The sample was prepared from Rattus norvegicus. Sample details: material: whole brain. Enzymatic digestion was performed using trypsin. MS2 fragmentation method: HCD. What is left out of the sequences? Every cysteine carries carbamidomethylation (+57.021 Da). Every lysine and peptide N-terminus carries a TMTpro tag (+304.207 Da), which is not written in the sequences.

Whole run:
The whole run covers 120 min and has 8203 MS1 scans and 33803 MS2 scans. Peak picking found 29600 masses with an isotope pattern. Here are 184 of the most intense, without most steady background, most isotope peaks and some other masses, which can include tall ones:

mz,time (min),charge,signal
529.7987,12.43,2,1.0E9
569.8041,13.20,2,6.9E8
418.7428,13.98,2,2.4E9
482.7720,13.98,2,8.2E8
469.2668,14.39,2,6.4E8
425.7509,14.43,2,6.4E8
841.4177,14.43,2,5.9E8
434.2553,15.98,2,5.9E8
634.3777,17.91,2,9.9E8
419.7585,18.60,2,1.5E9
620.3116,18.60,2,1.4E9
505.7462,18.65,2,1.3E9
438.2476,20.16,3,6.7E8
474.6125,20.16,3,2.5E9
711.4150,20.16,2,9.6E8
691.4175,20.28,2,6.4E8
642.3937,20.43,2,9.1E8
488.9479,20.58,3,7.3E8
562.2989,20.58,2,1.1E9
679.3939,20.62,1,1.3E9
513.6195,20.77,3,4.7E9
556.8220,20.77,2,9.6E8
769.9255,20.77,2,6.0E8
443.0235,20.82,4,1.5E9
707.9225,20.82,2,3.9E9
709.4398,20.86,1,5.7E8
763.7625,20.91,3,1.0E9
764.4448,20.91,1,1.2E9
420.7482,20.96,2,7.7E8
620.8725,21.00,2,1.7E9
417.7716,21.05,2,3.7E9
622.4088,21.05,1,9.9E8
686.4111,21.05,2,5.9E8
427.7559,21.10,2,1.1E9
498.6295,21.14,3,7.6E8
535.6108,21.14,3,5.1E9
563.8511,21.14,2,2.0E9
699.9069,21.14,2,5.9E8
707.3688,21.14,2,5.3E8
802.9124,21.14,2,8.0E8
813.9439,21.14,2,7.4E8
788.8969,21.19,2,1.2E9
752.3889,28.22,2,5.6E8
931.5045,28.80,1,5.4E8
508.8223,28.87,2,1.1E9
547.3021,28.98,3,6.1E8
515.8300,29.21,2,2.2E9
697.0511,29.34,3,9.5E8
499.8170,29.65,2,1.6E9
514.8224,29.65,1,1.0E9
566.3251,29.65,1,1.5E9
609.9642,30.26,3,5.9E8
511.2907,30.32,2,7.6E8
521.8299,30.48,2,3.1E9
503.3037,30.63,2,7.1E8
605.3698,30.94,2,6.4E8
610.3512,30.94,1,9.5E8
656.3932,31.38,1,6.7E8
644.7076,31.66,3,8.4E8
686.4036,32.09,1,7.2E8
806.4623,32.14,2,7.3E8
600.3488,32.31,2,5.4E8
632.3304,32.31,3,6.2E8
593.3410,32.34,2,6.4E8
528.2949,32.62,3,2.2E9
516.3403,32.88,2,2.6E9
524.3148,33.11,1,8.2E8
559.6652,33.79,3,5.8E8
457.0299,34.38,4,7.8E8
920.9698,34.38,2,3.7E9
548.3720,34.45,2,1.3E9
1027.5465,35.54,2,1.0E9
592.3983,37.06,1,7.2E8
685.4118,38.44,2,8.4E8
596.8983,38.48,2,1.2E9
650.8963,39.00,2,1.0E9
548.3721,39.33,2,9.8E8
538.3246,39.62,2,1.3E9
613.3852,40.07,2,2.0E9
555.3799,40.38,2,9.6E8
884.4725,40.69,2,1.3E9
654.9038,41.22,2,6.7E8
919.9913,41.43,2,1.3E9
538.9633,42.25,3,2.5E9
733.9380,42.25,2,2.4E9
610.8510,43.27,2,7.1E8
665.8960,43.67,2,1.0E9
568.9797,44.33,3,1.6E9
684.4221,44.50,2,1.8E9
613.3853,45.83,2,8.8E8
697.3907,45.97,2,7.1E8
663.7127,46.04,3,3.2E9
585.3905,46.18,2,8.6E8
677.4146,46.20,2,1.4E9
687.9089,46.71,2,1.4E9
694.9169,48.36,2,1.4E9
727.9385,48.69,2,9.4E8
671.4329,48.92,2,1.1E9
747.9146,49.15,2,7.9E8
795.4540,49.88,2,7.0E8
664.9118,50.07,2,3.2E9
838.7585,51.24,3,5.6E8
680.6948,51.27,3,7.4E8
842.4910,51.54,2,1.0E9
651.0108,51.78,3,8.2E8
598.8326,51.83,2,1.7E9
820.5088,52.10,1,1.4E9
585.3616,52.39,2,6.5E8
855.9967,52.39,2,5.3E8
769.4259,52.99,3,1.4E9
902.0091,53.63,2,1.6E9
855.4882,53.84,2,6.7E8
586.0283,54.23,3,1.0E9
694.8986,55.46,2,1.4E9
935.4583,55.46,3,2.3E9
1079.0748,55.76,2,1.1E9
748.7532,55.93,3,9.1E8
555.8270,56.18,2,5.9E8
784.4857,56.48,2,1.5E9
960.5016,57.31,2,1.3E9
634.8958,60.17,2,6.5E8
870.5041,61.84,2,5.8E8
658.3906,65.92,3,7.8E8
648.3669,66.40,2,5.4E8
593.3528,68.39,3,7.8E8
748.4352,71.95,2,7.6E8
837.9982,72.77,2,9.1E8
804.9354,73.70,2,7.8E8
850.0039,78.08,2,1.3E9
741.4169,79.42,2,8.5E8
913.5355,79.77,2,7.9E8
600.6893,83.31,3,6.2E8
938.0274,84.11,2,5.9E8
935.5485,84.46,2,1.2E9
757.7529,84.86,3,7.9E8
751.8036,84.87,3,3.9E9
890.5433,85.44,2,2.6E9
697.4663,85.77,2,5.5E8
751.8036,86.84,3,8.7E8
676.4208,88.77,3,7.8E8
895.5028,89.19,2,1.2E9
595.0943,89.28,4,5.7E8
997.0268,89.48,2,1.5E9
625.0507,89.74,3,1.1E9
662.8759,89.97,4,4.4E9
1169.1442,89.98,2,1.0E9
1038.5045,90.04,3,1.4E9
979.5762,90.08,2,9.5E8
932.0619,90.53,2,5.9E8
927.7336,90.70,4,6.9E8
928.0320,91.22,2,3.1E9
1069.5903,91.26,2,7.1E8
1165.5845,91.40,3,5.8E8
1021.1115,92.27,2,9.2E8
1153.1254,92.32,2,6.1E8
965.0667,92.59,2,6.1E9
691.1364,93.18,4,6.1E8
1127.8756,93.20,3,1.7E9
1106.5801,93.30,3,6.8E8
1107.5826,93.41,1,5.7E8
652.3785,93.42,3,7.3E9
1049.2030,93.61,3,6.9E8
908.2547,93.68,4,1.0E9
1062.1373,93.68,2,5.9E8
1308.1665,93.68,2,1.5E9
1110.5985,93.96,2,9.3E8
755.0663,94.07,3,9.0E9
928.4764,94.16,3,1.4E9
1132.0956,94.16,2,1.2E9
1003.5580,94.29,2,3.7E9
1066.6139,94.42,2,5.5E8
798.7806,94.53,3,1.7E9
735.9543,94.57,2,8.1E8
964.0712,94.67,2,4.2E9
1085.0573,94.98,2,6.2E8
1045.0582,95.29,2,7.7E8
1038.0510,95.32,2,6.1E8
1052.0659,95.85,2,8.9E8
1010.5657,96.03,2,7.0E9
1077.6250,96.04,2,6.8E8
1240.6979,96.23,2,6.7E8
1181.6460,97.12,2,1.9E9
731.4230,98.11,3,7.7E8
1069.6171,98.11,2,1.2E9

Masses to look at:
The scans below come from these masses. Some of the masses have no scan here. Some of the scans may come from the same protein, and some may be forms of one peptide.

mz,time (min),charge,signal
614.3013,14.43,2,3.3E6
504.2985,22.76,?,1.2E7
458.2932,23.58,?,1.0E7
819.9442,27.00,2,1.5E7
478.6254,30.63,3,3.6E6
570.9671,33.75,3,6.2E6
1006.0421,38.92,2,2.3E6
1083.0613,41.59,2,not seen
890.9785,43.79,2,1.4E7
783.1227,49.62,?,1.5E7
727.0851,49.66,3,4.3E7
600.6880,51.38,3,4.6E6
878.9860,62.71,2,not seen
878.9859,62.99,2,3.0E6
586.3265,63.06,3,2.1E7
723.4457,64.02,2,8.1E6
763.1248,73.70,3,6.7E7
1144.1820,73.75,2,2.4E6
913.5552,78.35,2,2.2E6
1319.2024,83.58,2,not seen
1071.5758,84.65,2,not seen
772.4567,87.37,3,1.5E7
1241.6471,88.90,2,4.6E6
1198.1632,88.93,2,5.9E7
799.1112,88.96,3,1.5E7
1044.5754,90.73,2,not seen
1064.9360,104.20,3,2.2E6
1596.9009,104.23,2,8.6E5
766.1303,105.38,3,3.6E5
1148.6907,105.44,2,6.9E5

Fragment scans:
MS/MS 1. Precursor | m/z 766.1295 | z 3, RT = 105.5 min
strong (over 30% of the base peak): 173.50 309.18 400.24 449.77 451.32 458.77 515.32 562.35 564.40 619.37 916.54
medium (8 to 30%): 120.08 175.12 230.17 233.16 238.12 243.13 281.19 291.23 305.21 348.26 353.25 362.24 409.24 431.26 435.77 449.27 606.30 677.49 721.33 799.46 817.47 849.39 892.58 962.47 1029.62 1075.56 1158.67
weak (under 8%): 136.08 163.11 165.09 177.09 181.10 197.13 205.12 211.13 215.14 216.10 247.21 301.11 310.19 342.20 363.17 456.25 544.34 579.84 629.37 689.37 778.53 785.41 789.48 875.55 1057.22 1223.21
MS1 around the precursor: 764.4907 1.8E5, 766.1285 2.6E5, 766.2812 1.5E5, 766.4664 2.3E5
Peak identities: 120.08 [immonium F], 305.21 [cleaved tag], 342.20 [int. VLE], 362.24 [b1], 363.17 [int. FNT], 431.26 [b2-H2O], 449.27 [b2], 451.32 [y1], 544.34 [b3-H2O], 562.35 [b3], 564.40 [y2], 619.37 [b4], 677.49 [y3], 778.53 [y4], 789.48 [a6], 799.46 [b6-H2O], 817.47 [b6], 875.55 [y5-NH3], 892.58 [y5], 916.54 [b7], 1029.62 [b8], 1158.67 [b9]
Peptide matches:
1. GSIGPTVLEVFNTLLK	99%
From: EFR3 homolog A (Efr3a, A0ABK0LXL3)

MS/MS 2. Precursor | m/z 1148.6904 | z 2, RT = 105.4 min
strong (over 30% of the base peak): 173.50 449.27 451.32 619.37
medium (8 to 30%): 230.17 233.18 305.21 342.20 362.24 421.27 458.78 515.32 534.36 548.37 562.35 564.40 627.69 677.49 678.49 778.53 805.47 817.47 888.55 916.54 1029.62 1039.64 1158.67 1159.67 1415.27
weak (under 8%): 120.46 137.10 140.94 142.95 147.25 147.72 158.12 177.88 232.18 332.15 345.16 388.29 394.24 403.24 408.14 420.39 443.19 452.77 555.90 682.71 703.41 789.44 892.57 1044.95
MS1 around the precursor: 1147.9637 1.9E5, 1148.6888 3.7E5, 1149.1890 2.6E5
The same neutral mass as scan 1, in a different charge state and at about the same time. The peaks in common include scan 1's b7, b8, b9, y1, y2, y3, y4 and y5.
Peak identities: 305.21 [cleaved tag], 342.20 [int. VLE], 362.24 [b1], 421.27 [a2], 449.27 [b2], 451.32 [y1], 534.36 [a3], 562.35 [b3], 564.40 [y2], 619.37 [b4], 677.49 [y3], 778.53 [y4], 817.47 [b6], 888.55 [a7], 892.57 [y5], 916.54 [b7], 1029.62 [b8], 1039.64 [y6], 1158.67 [b9], 1159.67 [b9 iso1]
Peptide matches:
1. GSIGPTVLEVFNTLLK	99%
From: EFR3 homolog A (Efr3a, A0ABK0LXL3)

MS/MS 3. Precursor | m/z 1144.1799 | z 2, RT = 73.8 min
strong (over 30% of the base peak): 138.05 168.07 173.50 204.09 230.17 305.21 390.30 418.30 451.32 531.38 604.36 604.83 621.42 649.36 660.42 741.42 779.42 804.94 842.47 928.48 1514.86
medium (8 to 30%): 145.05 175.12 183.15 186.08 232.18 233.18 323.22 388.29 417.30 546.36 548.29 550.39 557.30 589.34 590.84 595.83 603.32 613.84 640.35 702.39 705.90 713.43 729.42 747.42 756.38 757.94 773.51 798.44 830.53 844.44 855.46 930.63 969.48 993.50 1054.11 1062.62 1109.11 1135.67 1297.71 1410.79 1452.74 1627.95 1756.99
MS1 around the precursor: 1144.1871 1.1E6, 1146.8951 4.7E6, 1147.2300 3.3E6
Peak identities: 175.12 [y1], 305.21 [cleaved tag], 390.30 [a1], 418.30 [b1], 531.38 [b2], 603.32 [y5], 660.42 [b3], 702.39 [y6], 729.42 [y10++], 757.94 [y11++], 773.51 [b4], 830.53 [b5], 928.48 [y8], 1135.67 [prec-NH3++], 1514.86 [y11], 1627.95 [y12], 1756.99 [y13]
Peptide matches:
1. LLELGPKPEVAQQTR	99%
From: Coatomer subunit alpha (Copa, G3V6T1)

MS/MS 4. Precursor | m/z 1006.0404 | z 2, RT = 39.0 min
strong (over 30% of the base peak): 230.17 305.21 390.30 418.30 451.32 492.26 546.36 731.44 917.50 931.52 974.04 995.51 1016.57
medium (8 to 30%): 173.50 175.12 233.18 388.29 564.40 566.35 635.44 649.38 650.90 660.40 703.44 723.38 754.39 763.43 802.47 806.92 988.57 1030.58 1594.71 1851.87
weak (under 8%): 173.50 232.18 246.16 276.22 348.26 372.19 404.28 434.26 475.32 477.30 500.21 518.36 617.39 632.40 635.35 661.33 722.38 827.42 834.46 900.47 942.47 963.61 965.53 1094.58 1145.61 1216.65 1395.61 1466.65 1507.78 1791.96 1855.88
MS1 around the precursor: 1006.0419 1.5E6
Peak identities: 305.21 [cleaved tag], 390.30 [a1], 418.30 [b1], 451.32 [y1], 518.36 [a2], 546.36 [b2], 566.35 [y2], 632.40 [a3], 649.38 [y3-CH4SO], 660.40 [b3], 703.44 [a4], 731.44 [b4], 763.43 [y4-CH4SO], 802.47 [b5], 827.42 [y4], 834.46 [y5-CH4SO], 900.47 [b6-NH3], 917.50 [b6], 931.52 [y6-CH4SO], 974.04 [prec-CH4SO++], 988.57 [a7], 995.51 [y6], 1016.57 [b7], 1030.58 [y7-CH4SO], 1094.58 [y7], 1145.61 [y8-CH4SO], 1216.65 [y9-CH4SO]
Peptide matches:
1. LQNAADVPANM(ox)DK	99%
From: Cytosolic purine 5'-nucleotidase (Nt5c2, D3ZMY7)

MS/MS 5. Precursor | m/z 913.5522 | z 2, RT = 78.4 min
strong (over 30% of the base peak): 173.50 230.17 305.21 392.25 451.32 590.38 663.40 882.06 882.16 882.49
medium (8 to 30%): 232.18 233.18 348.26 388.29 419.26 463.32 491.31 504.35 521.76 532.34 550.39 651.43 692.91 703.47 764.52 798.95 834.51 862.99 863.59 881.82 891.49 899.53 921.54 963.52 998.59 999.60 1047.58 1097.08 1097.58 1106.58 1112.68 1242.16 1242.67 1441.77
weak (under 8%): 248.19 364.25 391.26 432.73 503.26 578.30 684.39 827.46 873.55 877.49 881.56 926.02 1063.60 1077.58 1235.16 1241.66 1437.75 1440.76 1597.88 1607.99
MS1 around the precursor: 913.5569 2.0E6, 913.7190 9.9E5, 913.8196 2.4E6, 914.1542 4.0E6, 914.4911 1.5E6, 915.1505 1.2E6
Peak identities: 305.21 [cleaved tag], 391.26 [a1], 419.26 [b1], 451.32 [y1], 504.35 [a2], 532.34 [b2], 550.39 [y2], 651.43 [y3], 764.52 [y4], 863.59 [y5], 881.56 [prec-CH4SO++], 899.53 [b6-CH4SO], 963.52 [b6], 998.59 [b7-CH4SO], 999.60 [b7-CH4SO iso1]
Peptide matches:
1. NLM(ox)NAVVLTVK	99%
From: Catenin alpha-2 (Ctnna2, A0ABK0LEF9)

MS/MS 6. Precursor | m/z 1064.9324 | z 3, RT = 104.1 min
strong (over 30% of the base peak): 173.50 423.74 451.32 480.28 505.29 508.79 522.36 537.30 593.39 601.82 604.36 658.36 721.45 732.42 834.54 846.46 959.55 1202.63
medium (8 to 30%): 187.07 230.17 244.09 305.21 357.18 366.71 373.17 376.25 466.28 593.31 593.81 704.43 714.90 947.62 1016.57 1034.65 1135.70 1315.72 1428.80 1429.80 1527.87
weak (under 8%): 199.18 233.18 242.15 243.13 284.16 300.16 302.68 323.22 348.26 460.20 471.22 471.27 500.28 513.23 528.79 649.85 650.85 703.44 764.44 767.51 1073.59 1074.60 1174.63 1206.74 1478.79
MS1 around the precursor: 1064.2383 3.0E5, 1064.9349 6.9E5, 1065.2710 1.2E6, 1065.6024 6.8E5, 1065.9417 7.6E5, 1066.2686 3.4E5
Peak identities: 187.07 [int. GE], 242.15 [int. IQ], 243.13 [int. EL], 244.09 [int. GGE], 300.16 [int. GEL], 305.21 [cleaved tag], 348.26 [a1], 357.18 [int. EVQ], 373.17 [int. SGLD], 376.25 [b1], 451.32 [y1], 471.22 [int. EVQN], 505.29 [b2], 522.36 [y2], 593.39 [y3], 604.36 [b3], 703.44 [y4-H2O], 704.43 [y4-NH3], 721.45 [y4], 732.42 [b4], 834.54 [y5], 846.46 [b5], 947.62 [y6], 959.55 [b6], 1016.57 [b7], 1034.65 [y7], 1073.59 [b8], 1074.60 [b8 iso1], 1135.70 [y8], 1174.63 [a9], 1202.63 [b9], 1206.74 [y9], 1315.72 [b10], 1428.80 [b11], 1429.80 [b11 iso1], 1527.87 [b12]
Peptide matches:
1. AEVQNLGGELIVSGLDSATSLIQAAK	99%
From: Catenin alpha-2 (Ctnna2, A0ABK0LEF9)

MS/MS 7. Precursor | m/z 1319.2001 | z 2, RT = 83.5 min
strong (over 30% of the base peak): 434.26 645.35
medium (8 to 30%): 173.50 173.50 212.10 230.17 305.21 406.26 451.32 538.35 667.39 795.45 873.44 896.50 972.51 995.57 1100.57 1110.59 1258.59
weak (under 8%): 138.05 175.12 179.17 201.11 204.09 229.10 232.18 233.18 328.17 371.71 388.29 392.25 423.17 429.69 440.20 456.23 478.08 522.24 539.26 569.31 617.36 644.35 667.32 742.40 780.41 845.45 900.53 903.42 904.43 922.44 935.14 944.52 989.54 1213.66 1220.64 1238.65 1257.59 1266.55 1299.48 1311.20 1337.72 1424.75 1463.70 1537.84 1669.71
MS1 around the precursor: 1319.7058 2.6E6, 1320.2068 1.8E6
Peak identities: 201.11 [int. PM-CO], 212.10 [int. PN], 229.10 [int. PM], 305.21 [cleaved tag], 328.17 [int. PMV], 406.26 [a1], 434.26 [b1], 440.20 [int. PNPM], 451.32 [y1], 456.23 [int. PMVQ], 538.35 [y2], 539.26 [int. PNPMV], 569.31 [int. PMVQL], 617.36 [a3], 645.35 [b3], 667.32 [int. PNPMVQ], 667.39 [y3], 742.40 [b4], 795.45 [y4], 845.45 [a5], 873.44 [b5], 896.50 [y5], 944.52 [a6], 972.51 [b6], 995.57 [y6], 1100.57 [b7], 1110.59 [y7], 1213.66 [b8], 1220.64 [y8-H2O], 1238.65 [y8], 1337.72 [y9], 1424.75 [y10], 1537.84 [y11]
Peptide matches:
1. EPNPMVQLSVQDVTQESK	99%
From: Extended synaptotagmin-1 (Esyt1, Q9Z1X1)

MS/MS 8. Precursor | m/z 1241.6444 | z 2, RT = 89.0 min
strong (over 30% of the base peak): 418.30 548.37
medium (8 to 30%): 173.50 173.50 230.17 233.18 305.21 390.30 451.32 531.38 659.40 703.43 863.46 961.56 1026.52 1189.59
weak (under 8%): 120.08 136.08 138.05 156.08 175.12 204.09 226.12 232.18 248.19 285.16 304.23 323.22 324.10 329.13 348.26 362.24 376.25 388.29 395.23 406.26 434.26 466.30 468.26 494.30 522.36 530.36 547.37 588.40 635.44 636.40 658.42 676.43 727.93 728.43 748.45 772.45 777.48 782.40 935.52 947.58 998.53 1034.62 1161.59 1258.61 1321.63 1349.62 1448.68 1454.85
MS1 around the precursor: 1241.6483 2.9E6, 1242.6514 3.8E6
Peak identities: 136.08 [immonium Y], 226.12 [int. QP], 305.21 [cleaved tag], 324.10 [int. CY], 390.30 [a1], 418.30 [b1], 451.32 [y1], 530.36 [y2-H2O], 531.38 [b2], 548.37 [y2], 588.40 [b3], 658.42 [y3-H2O], 659.40 [y3-NH3], 676.43 [y3], 703.43 [b4], 777.48 [y4], 863.46 [b5], 947.58 [y6], 998.53 [a6], 1026.52 [b6], 1034.62 [y7], 1161.59 [a7], 1189.59 [b7], 1321.63 [a8], 1349.62 [b8], 1448.68 [b9]
Peptide matches:
1. ILGDCYYCVSGLTQPK	99%
From: Adenylate cyclase type 1 (Adcy1, A0ABK0LB28)

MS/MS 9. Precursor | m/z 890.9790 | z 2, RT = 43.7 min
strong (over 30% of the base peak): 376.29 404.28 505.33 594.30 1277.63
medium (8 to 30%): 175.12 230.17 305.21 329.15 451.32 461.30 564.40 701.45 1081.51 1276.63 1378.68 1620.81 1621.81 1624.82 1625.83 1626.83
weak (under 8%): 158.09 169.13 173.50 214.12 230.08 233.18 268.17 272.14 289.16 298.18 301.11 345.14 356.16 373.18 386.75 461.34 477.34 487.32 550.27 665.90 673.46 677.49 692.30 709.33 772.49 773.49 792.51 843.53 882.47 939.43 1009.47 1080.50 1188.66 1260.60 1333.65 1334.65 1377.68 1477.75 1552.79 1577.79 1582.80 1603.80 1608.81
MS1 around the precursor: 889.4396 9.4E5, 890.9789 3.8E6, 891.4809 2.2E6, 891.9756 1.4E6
Peak identities: 158.09 [y1-NH3], 175.12 [y1], 268.17 [int. PVA], 272.14 [y2-NH3], 289.16 [y2], 298.18 [int. TPV], 301.11 [int. QDG], 305.21 [cleaved tag], 345.14 [int. TQD], 373.18 [y3-NH3], 376.29 [a1], 404.28 [b1], 477.34 [a2], 487.32 [b2-H2O], 505.33 [b2], 594.30 [y5], 673.46 [a4], 692.30 [y6-NH3], 701.45 [b4], 709.33 [y6], 772.49 [b5], 843.53 [b6], 882.47 [prec-NH3++], 1009.47 [y9], 1080.50 [y10], 1276.63 [y12], 1377.68 [y13]
Peptide matches:
1. VTPVAATQDGFTNR	99%
From: Secretogranin-3 (Scg3, P47868)

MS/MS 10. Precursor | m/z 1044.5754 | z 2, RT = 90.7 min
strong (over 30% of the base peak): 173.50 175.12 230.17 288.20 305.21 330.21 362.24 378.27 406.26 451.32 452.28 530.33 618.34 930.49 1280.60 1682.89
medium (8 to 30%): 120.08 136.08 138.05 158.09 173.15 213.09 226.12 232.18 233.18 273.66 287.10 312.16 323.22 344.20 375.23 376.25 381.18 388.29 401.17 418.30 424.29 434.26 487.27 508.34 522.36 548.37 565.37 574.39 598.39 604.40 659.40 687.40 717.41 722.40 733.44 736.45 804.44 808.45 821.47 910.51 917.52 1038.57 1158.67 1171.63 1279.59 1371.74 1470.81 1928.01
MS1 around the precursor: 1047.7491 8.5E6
Peak identities: 158.09 [y1-NH3], 175.12 [y1], 288.20 [y2], 305.21 [cleaved tag], 312.16 [int. PDV], 378.27 [a1], 401.17 [int. PSTD], 406.26 [b1], 530.33 [y4], 618.34 [b3], 717.41 [b4], 804.44 [b5], 917.52 [b6], 930.49 [y8], 1158.67 [b8], 1171.63 [y10], 1371.74 [y12], 1470.81 [y13], 1682.89 [y15]
Peptide matches:
1. TPDVSIQLPSTDLEIR	99%
From: AHNAK nucleoprotein 2 (Ahnak2, A0A8I6AAE1)

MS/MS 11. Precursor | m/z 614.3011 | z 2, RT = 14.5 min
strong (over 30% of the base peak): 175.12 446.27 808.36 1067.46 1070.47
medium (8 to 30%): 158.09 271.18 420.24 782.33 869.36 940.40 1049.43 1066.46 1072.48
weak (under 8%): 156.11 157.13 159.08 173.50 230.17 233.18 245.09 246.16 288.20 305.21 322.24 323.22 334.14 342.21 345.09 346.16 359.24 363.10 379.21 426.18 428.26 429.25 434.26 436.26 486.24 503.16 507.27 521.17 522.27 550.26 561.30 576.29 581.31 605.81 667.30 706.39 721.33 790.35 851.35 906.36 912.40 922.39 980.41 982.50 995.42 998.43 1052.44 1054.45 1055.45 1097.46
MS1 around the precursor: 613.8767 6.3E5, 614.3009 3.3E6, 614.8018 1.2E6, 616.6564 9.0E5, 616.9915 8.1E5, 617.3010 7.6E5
Peak identities: 158.09 [y1-NH3], 159.08 [int. SA], 175.12 [y1], 271.18 [y2-NH3], 288.20 [y2], 305.21 [cleaved tag], 342.21 [y3-NH3], 345.09 [int. SCD-H2O], 359.24 [y3], 363.10 [int. SCD], 420.24 [b1], 428.26 [y4-H2O], 429.25 [y4-NH3], 446.27 [y4], 507.27 [b2], 561.30 [y5], 667.30 [b3], 721.33 [y6], 782.33 [b4], 790.35 [y7-H2O], 808.36 [y7], 851.35 [b5-H2O], 869.36 [b5], 912.40 [a6], 922.39 [b6-H2O], 940.40 [b6]
Peptide matches:
1. DSCDSALR	99%
From: F-actin-capping protein subunit alpha-1 (Capza1, B2GUZ5)

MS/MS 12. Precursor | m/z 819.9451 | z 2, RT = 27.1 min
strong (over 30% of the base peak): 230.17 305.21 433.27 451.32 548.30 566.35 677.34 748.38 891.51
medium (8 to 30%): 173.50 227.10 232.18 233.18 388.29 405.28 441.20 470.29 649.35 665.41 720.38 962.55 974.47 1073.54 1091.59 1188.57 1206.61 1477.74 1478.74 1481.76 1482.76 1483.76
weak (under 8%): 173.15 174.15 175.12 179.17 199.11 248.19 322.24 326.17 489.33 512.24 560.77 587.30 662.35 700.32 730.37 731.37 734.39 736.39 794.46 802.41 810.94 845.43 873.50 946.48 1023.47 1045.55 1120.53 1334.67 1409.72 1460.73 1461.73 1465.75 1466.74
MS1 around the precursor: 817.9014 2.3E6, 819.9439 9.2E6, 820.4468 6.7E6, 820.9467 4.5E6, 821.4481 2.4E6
Peak identities: 199.11 [int. PE-CO], 227.10 [int. PE], 305.21 [cleaved tag], 326.17 [int. PEV], 405.28 [a1], 433.27 [b1], 441.20 [int. PEVD], 451.32 [y1], 548.30 [b2], 566.35 [y2], 649.35 [a3], 665.41 [y3], 677.34 [b3], 720.38 [a4], 730.37 [b4-H2O], 748.38 [b4], 794.46 [y4], 810.94 [prec-H2O++], 845.43 [b5], 873.50 [y5-H2O], 891.51 [y5], 946.48 [a6], 962.55 [y6], 974.47 [b6], 1045.55 [a7], 1073.54 [b7], 1091.59 [y7], 1188.57 [b8], 1206.61 [y8]
Peptide matches:
1. QDEAPEVDK	99%
From: Nuclear receptor coactivator 7 (Ncoa7, F1LWN1)

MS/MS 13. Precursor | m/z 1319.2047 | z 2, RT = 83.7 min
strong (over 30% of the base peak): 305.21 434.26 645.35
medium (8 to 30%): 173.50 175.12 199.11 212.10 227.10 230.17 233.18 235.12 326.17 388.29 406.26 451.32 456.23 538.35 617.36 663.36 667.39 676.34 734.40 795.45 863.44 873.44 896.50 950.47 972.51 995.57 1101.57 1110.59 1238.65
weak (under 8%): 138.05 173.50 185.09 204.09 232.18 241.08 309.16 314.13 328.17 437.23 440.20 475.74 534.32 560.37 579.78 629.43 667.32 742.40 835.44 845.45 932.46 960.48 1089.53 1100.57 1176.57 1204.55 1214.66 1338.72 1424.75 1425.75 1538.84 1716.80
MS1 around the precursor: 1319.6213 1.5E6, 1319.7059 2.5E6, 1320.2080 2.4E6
Same precursor as scan 7 and at about the same time. Recurring here: that scan's y2, y3, y4, y5, y6, y7, y8 and y10.
Peak identities: 212.10 [int. PN], 305.21 [cleaved tag], 309.16 [int. PNP], 328.17 [int. PMV], 406.26 [a1], 434.26 [b1], 440.20 [int. PNPM], 451.32 [y1], 456.23 [int. PMVQ], 538.35 [y2], 617.36 [a3], 645.35 [b3], 667.32 [int. PNPMVQ], 667.39 [y3], 742.40 [b4], 795.45 [y4], 845.45 [a5], 873.44 [b5], 896.50 [y5], 972.51 [b6], 995.57 [y6], 1100.57 [b7], 1101.57 [b7 iso1], 1110.59 [y7], 1238.65 [y8], 1424.75 [y10], 1425.75 [y10 iso1]
Peptide matches:
1. EPNPMVQLSVQDVTQESK	99%
From: Extended synaptotagmin-1 (Esyt1, Q9Z1X1)

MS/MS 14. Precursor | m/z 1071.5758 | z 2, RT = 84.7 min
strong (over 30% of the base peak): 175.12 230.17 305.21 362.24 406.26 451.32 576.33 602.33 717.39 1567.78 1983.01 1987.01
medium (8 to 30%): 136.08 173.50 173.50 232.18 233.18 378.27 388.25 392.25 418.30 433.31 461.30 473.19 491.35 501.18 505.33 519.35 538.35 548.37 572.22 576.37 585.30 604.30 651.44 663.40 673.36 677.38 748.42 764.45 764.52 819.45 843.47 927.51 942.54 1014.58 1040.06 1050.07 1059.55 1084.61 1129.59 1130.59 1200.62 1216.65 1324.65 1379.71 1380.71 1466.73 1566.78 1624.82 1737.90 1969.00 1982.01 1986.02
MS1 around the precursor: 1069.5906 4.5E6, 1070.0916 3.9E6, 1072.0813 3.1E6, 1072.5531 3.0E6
Peak identities: 136.08 [immonium Y], 175.12 [y1], 305.21 [cleaved tag], 378.27 [a1], 406.26 [b1], 491.35 [a2], 519.35 [b2], 548.37 [a3], 576.37 [b3], 585.30 [y6-NH3], 602.33 [y6], 663.40 [b4], 673.36 [y7], 764.45 [b5], 843.47 [y9], 927.51 [b6], 942.54 [y10], 1084.61 [y12], 1129.59 [b8], 1130.59 [b8 iso1], 1200.62 [b9]
Peptide matches:
1. TIGSTYMAAVGLAPTAGTR	99%
From: Adenylate cyclase type 1 (Adcy1, A0ABK0LB28)

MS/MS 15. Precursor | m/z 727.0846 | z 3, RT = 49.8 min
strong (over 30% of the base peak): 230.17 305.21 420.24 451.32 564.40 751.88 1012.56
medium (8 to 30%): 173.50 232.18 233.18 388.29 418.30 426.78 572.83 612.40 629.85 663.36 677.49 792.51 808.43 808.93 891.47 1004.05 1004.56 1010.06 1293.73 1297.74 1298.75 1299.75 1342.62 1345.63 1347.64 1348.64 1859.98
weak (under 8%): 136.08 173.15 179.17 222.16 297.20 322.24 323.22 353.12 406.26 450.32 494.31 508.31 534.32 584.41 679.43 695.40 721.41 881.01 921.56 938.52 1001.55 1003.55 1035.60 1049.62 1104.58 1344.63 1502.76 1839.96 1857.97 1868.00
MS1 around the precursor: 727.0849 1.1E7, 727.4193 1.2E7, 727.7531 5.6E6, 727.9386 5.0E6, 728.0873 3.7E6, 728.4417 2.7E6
Peak identities: 136.08 [immonium Y], 305.21 [cleaved tag], 420.24 [b1], 426.78 [b2++], 451.32 [y1], 508.31 [b3++], 564.40 [y2], 572.83 [b4++], 629.85 [b5++], 677.49 [y3], 721.41 [prec-NH3+++], 751.88 [b7++], 792.51 [y4], 808.43 [b8++], 808.93 [b8++ iso1], 921.56 [y5], 1035.60 [y6], 1502.76 [b7]
Peptide matches:
1. DKYENEDLIK	99%
From: Coiled-coil domain-containing protein 25 (Ccdc25, D4AAU6)
Further peaks fit a co-eluting peptide: TGAELDIK (2+), giving 534.32 [b3], 663.36 [b4], 679.43 [y3], 891.47 [b6], 1004.56 [b7], 1049.62 [y7]

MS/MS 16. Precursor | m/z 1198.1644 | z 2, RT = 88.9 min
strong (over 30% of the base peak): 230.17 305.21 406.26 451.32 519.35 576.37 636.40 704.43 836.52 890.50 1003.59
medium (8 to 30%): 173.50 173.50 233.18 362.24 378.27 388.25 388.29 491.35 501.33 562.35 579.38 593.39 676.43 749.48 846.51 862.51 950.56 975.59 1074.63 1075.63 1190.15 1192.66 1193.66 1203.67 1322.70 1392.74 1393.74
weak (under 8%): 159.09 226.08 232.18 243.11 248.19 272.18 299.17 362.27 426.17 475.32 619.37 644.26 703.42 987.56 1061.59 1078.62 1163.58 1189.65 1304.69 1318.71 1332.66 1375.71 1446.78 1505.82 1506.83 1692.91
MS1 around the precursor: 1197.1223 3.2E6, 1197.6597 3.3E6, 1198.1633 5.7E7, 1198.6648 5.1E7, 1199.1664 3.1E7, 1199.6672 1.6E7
Peak identities: 159.09 [immonium W], 243.11 [int. NQ], 299.17 [int. LGQ], 305.21 [cleaved tag], 378.27 [a1], 406.26 [b1], 451.32 [y1], 491.35 [a2], 501.33 [b2-H2O], 519.35 [b2], 562.35 [y2-NH3], 576.37 [b3], 579.38 [y2], 619.37 [y3-NH3], 636.40 [y3], 676.43 [a4], 704.43 [b4], 749.48 [y4], 836.52 [y5], 862.51 [a5], 890.50 [b5], 950.56 [y6], 975.59 [a6], 1003.59 [b6], 1061.59 [y7-NH3], 1074.63 [b7], 1075.63 [b7 iso1], 1078.62 [y7], 1189.65 [prec-NH3++], 1192.66 [y8], 1193.66 [y8 iso1], 1203.67 [b8], 1375.71 [y10-NH3], 1392.74 [y10], 1393.74 [y10 iso1], 1505.82 [y11], 1506.83 [y11 iso1]
Peptide matches:
1. TLGQWIAENQNSLGQK	99%
From: Mannose-6-phosphate isomerase (Mpi, Q68FX1)

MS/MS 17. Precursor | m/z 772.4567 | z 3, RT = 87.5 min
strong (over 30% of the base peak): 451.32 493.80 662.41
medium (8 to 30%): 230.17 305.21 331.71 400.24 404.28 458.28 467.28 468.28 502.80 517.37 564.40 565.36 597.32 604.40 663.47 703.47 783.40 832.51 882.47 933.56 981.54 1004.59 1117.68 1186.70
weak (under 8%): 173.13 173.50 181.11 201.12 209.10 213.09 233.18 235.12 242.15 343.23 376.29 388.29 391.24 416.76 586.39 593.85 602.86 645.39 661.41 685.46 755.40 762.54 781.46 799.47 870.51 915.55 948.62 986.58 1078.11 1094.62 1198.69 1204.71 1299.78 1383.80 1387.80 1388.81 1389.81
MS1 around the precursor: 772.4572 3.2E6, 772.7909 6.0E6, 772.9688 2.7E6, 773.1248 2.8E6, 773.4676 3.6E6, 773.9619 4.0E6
Peak identities: 173.13 [int. LS-CO], 181.11 [int. AH-CO], 201.12 [int. LS], 209.10 [int. AH], 235.12 [int. HP], 242.15 [int. IQ], 305.21 [cleaved tag], 331.71 [y3++], 376.29 [a1], 400.24 [y4++], 404.28 [b1], 451.32 [y1], 517.37 [b2], 565.36 [y2], 586.39 [b3-H2O], 604.40 [b3], 645.39 [y3-NH3], 662.41 [y3], 685.46 [b4-H2O], 703.47 [b4], 781.46 [y4-H2O], 799.47 [y4], 832.51 [b5], 870.51 [y5], 915.55 [b6-H2O], 933.56 [b6], 981.54 [y6-NH3], 986.58 [b7-H2O], 1004.59 [b7], 1094.62 [y7-NH3], 1117.68 [b8], 1186.70 [b9-H2O], 1198.69 [y8], 1204.71 [b9], 1299.78 [b10-H2O]
Peptide matches:
1. VLSVETALSIQAHPNK	99%
From: Mannose-6-phosphate isomerase (Mpi, Q68FX1)

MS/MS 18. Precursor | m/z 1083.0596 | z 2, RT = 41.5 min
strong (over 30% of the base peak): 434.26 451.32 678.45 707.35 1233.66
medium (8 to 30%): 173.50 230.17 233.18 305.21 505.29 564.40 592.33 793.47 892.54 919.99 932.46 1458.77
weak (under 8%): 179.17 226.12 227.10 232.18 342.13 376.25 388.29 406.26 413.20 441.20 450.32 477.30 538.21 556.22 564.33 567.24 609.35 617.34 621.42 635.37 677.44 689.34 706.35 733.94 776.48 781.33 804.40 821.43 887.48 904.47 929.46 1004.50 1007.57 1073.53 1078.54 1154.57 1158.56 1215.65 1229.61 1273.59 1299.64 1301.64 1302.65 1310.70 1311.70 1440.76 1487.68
Peak identities: 226.12 [int. PQ], 227.10 [int. PE], 305.21 [cleaved tag], 342.13 [int. PED], 406.26 [a1], 434.26 [b1], 441.20 [int. PEDV], 451.32 [y1], 477.30 [a2], 505.29 [b2], 556.22 [int. PEDVD], 564.33 [a3], 564.40 [y2], 567.24 [int. PQPED], 592.33 [b3], 617.34 [y9++], 621.42 [y3], 678.45 [y4], 689.34 [b4-H2O], 707.35 [b4], 793.47 [y5], 804.40 [b5], 892.54 [y6], 904.47 [a6], 932.46 [b6], 1007.57 [y7], 1158.56 [b8], 1215.65 [y9-H2O], 1233.66 [y9], 1273.59 [b9], 1440.76 [y11-H2O], 1458.77 [y11], 1487.68 [b11]
Peptide matches:
1. EASDPQPEDVDGGLK	99%
From: F-actin-capping protein subunit alpha-1 (Capza1, B2GUZ5)

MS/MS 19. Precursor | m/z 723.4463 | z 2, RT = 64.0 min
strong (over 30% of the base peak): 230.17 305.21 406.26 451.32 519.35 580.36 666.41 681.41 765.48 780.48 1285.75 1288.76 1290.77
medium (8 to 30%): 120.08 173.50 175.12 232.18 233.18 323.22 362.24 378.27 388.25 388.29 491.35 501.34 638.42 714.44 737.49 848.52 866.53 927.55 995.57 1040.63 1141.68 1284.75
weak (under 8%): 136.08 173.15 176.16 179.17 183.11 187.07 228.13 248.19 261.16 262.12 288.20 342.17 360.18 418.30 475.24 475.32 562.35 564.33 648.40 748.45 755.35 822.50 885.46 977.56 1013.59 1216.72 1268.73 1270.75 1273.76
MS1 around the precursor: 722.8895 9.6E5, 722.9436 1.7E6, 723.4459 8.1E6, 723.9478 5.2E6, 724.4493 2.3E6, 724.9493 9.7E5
Peak identities: 120.08 [immonium F], 261.16 [int. LF], 305.21 [cleaved tag], 378.27 [a1], 406.26 [b1], 451.32 [y1], 491.35 [a2], 501.34 [b2-H2O], 519.35 [b2], 562.35 [y2-H2O], 580.36 [y2], 638.42 [a3], 648.40 [b3-H2O], 666.41 [b3], 681.41 [y3], 714.44 [prec-H2O++], 737.49 [a4], 765.48 [b4], 780.48 [y4], 848.52 [b5-H2O], 866.53 [b5], 927.55 [y5], 977.56 [b6-H2O], 995.57 [b6], 1040.63 [y6]
Peptide matches:
1. TLFVTEK	99%
From: Sideroflexin-5 (Sfxn5, Q8CFD0)

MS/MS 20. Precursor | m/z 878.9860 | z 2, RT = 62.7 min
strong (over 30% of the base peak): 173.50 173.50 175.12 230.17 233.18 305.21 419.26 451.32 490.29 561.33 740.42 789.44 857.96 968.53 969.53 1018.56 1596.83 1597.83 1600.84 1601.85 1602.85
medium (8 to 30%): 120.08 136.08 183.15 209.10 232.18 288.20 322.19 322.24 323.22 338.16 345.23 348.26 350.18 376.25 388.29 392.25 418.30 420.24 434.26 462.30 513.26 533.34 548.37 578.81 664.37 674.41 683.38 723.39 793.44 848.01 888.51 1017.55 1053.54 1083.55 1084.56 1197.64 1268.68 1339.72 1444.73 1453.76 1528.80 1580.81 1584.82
Peak identities: 120.08 [immonium F], 175.12 [y1], 305.21 [cleaved tag], 322.19 [y2], 419.26 [b1], 462.30 [a2], 490.29 [b2], 513.26 [y4-NH3], 533.34 [a3], 561.33 [b3], 674.41 [b4], 723.39 [y6-NH3], 740.42 [y6], 789.44 [b5], 888.51 [b6], 968.53 [y8], 1017.55 [b7], 1083.55 [y9], 1084.56 [y9 iso1]
Peptide matches:
1. NAALDVEPIHAFR	99%
From: Striatin 4 (Strn4, A0A8I6AK86)

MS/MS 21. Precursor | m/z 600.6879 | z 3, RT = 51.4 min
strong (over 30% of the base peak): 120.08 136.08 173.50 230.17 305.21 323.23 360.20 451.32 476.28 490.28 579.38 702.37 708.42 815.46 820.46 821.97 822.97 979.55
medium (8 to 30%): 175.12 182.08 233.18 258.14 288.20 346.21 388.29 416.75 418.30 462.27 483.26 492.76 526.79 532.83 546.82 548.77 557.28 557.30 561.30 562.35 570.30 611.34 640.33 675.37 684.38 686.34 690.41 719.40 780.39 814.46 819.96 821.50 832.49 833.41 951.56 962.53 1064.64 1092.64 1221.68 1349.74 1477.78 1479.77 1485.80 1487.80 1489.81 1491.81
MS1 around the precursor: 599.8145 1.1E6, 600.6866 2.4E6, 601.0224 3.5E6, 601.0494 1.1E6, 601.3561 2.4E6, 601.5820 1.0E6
Peak identities: 120.08 [immonium F], 305.21 [cleaved tag], 360.20 [b3++], 416.75 [b4++], 451.32 [y1], 490.28 [b5++], 546.82 [b6++], 579.38 [y2], 611.34 [b7++], 675.37 [b8++], 690.41 [y3-H2O], 702.37 [b3-NH3], 708.42 [y3], 719.40 [b3], 815.46 [b4-NH3], 821.50 [y4], 832.49 [b4], 951.56 [a5], 962.53 [b5-NH3], 979.55 [b5], 1064.64 [a6], 1092.64 [b6], 1221.68 [b7], 1349.74 [b8]
Peptide matches:
1. REELFIEQK	99%
From: Nucleolar protein 7 (Nol7, D3ZAQ6)

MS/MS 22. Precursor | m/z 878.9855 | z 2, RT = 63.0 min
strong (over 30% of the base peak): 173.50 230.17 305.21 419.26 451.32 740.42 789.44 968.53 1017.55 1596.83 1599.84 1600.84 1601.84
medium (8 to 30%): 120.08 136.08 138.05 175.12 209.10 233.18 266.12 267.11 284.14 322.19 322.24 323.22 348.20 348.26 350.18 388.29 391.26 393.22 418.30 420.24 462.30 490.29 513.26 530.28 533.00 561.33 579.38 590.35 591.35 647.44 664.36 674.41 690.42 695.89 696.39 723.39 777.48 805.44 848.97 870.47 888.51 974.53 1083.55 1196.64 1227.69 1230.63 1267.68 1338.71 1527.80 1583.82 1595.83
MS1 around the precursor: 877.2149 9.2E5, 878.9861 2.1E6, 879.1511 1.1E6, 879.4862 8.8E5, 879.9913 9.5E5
The same precursor as scan 20 and at about the same time. Shared peaks include that scan's b5, b6, b7, y1, y2, y6, y8 and y9.
Peak identities: 120.08 [immonium F], 175.12 [y1], 209.10 [int. HA], 305.21 [cleaved tag], 322.19 [y2], 348.20 [int. PIH], 391.26 [a1], 393.22 [y3], 419.26 [b1], 462.30 [a2], 490.29 [b2], 513.26 [y4-NH3], 530.28 [y4], 561.33 [b3], 674.41 [b4], 723.39 [y6-NH3], 740.42 [y6], 789.44 [b5], 870.47 [prec-NH3++], 888.51 [b6], 968.53 [y8], 1017.55 [b7], 1083.55 [y9], 1196.64 [y10], 1227.69 [b9], 1267.68 [y11], 1338.71 [y12]
Peptide matches:
1. NAALDVEPIHAFR	99%
From: Striatin 4 (Strn4, A0A8I6AK86)

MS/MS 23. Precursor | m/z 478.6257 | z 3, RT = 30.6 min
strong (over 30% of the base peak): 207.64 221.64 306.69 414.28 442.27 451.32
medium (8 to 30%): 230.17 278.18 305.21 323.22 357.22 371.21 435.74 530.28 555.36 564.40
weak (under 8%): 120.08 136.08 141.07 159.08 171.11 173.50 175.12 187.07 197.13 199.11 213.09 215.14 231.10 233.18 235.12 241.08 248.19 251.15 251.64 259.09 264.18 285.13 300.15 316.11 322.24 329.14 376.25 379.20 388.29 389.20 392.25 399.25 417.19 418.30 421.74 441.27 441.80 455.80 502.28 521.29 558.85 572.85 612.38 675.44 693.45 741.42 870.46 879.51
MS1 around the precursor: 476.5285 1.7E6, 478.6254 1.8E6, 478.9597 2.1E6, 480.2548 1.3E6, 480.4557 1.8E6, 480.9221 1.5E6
Peak identities: 159.08 [int. GE-CO], 171.11 [int. LG], 187.07 [int. GE], 221.64 [b1++], 231.10 [int. EE-CO], 241.08 [int. EE-H2O], 259.09 [int. EE], 278.18 [b2++], 300.15 [int. LGE], 305.21 [cleaved tag], 306.69 [b3++], 316.11 [int. GEE], 371.21 [b4++], 414.28 [a1], 435.74 [b5++], 442.27 [b1], 451.32 [y1], 555.36 [b2], 564.40 [y2], 612.38 [b3], 675.44 [y3-H2O], 693.45 [y3], 741.42 [b4], 870.46 [b5], 879.51 [y5]
Peptide matches:
1. HLGEEIK	99%
From: Coiled-coil domain containing 149 (Ccdc149, A0A8I6ARX4)

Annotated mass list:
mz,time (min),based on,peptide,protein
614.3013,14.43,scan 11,DSCDSALR,Capza1
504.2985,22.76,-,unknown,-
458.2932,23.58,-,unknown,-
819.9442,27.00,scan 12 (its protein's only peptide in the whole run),QDEAPEVDK,Ncoa7 (rests on one peptide)
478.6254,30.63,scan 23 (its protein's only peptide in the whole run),HLGEEIK,Ccdc149 (rests on one peptide)
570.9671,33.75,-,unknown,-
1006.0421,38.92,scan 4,LQNAADVPANM(ox)DK,Nt5c2
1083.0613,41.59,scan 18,EASDPQPEDVDGGLK,Capza1
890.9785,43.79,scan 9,VTPVAATQDGFTNR,Scg3
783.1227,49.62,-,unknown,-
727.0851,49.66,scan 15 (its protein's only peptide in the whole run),DKYENEDLIK,Ccdc25 (rests on one peptide)
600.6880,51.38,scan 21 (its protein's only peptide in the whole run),REELFIEQK,Nol7 (rests on one peptide)
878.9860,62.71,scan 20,NAALDVEPIHAFR,Strn4
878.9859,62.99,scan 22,NAALDVEPIHAFR,Strn4
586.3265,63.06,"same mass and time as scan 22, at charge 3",NAALDVEPIHAFR,Strn4
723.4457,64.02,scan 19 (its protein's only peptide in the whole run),TLFVTEK,Sfxn5 (rests on one peptide)
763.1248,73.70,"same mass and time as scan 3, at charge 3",LLELGPKPEVAQQTR,Copa
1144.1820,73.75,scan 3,LLELGPKPEVAQQTR,Copa
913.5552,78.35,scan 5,NLM(ox)NAVVLTVK,Ctnna2
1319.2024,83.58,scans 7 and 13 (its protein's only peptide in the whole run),EPNPMVQLSVQDVTQESK,Esyt1 (rests on one peptide)
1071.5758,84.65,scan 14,TIGSTYMAAVGLAPTAGTR,Adcy1
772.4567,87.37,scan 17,VLSVETALSIQAHPNK,Mpi
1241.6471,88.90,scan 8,ILGDCYYCVSGLTQPK,Adcy1
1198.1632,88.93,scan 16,TLGQWIAENQNSLGQK,Mpi
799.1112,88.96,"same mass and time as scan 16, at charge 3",TLGQWIAENQNSLGQK,Mpi
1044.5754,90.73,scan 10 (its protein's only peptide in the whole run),TPDVSIQLPSTDLEIR,Ahnak2 (rests on one peptide)
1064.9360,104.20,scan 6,AEVQNLGGELIVSGLDSATSLIQAAK,Ctnna2
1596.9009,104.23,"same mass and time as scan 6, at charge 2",AEVQNLGGELIVSGLDSATSLIQAAK,Ctnna2
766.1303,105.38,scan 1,GSIGPTVLEVFNTLLK,Efr3a
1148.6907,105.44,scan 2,GSIGPTVLEVFNTLLK,Efr3a

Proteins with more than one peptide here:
- Scans 5 and 6: 2 peptides of Catenin alpha-2 (Ctnna2, A0ABK0LEF9). These scans cover residues 810-846 of its 918 residues.
- Scans 8 and 14: 2 peptides of Adenylate cyclase type 1 (Adcy1, A0ABK0LB28). These scans cover residues 348-363 and 920-938 of its 1119 residues.
- Scans 11 and 18: 2 peptides of F-actin-capping protein subunit alpha-1 (Capza1, B2GUZ5). These scans cover residues 104-118 and 122-129 of its 286 residues.
- Scans 16 and 17: 2 peptides of Mannose-6-phosphate isomerase (Mpi, Q68FX1). These scans cover residues 70-85 and 100-115 of its 423 residues.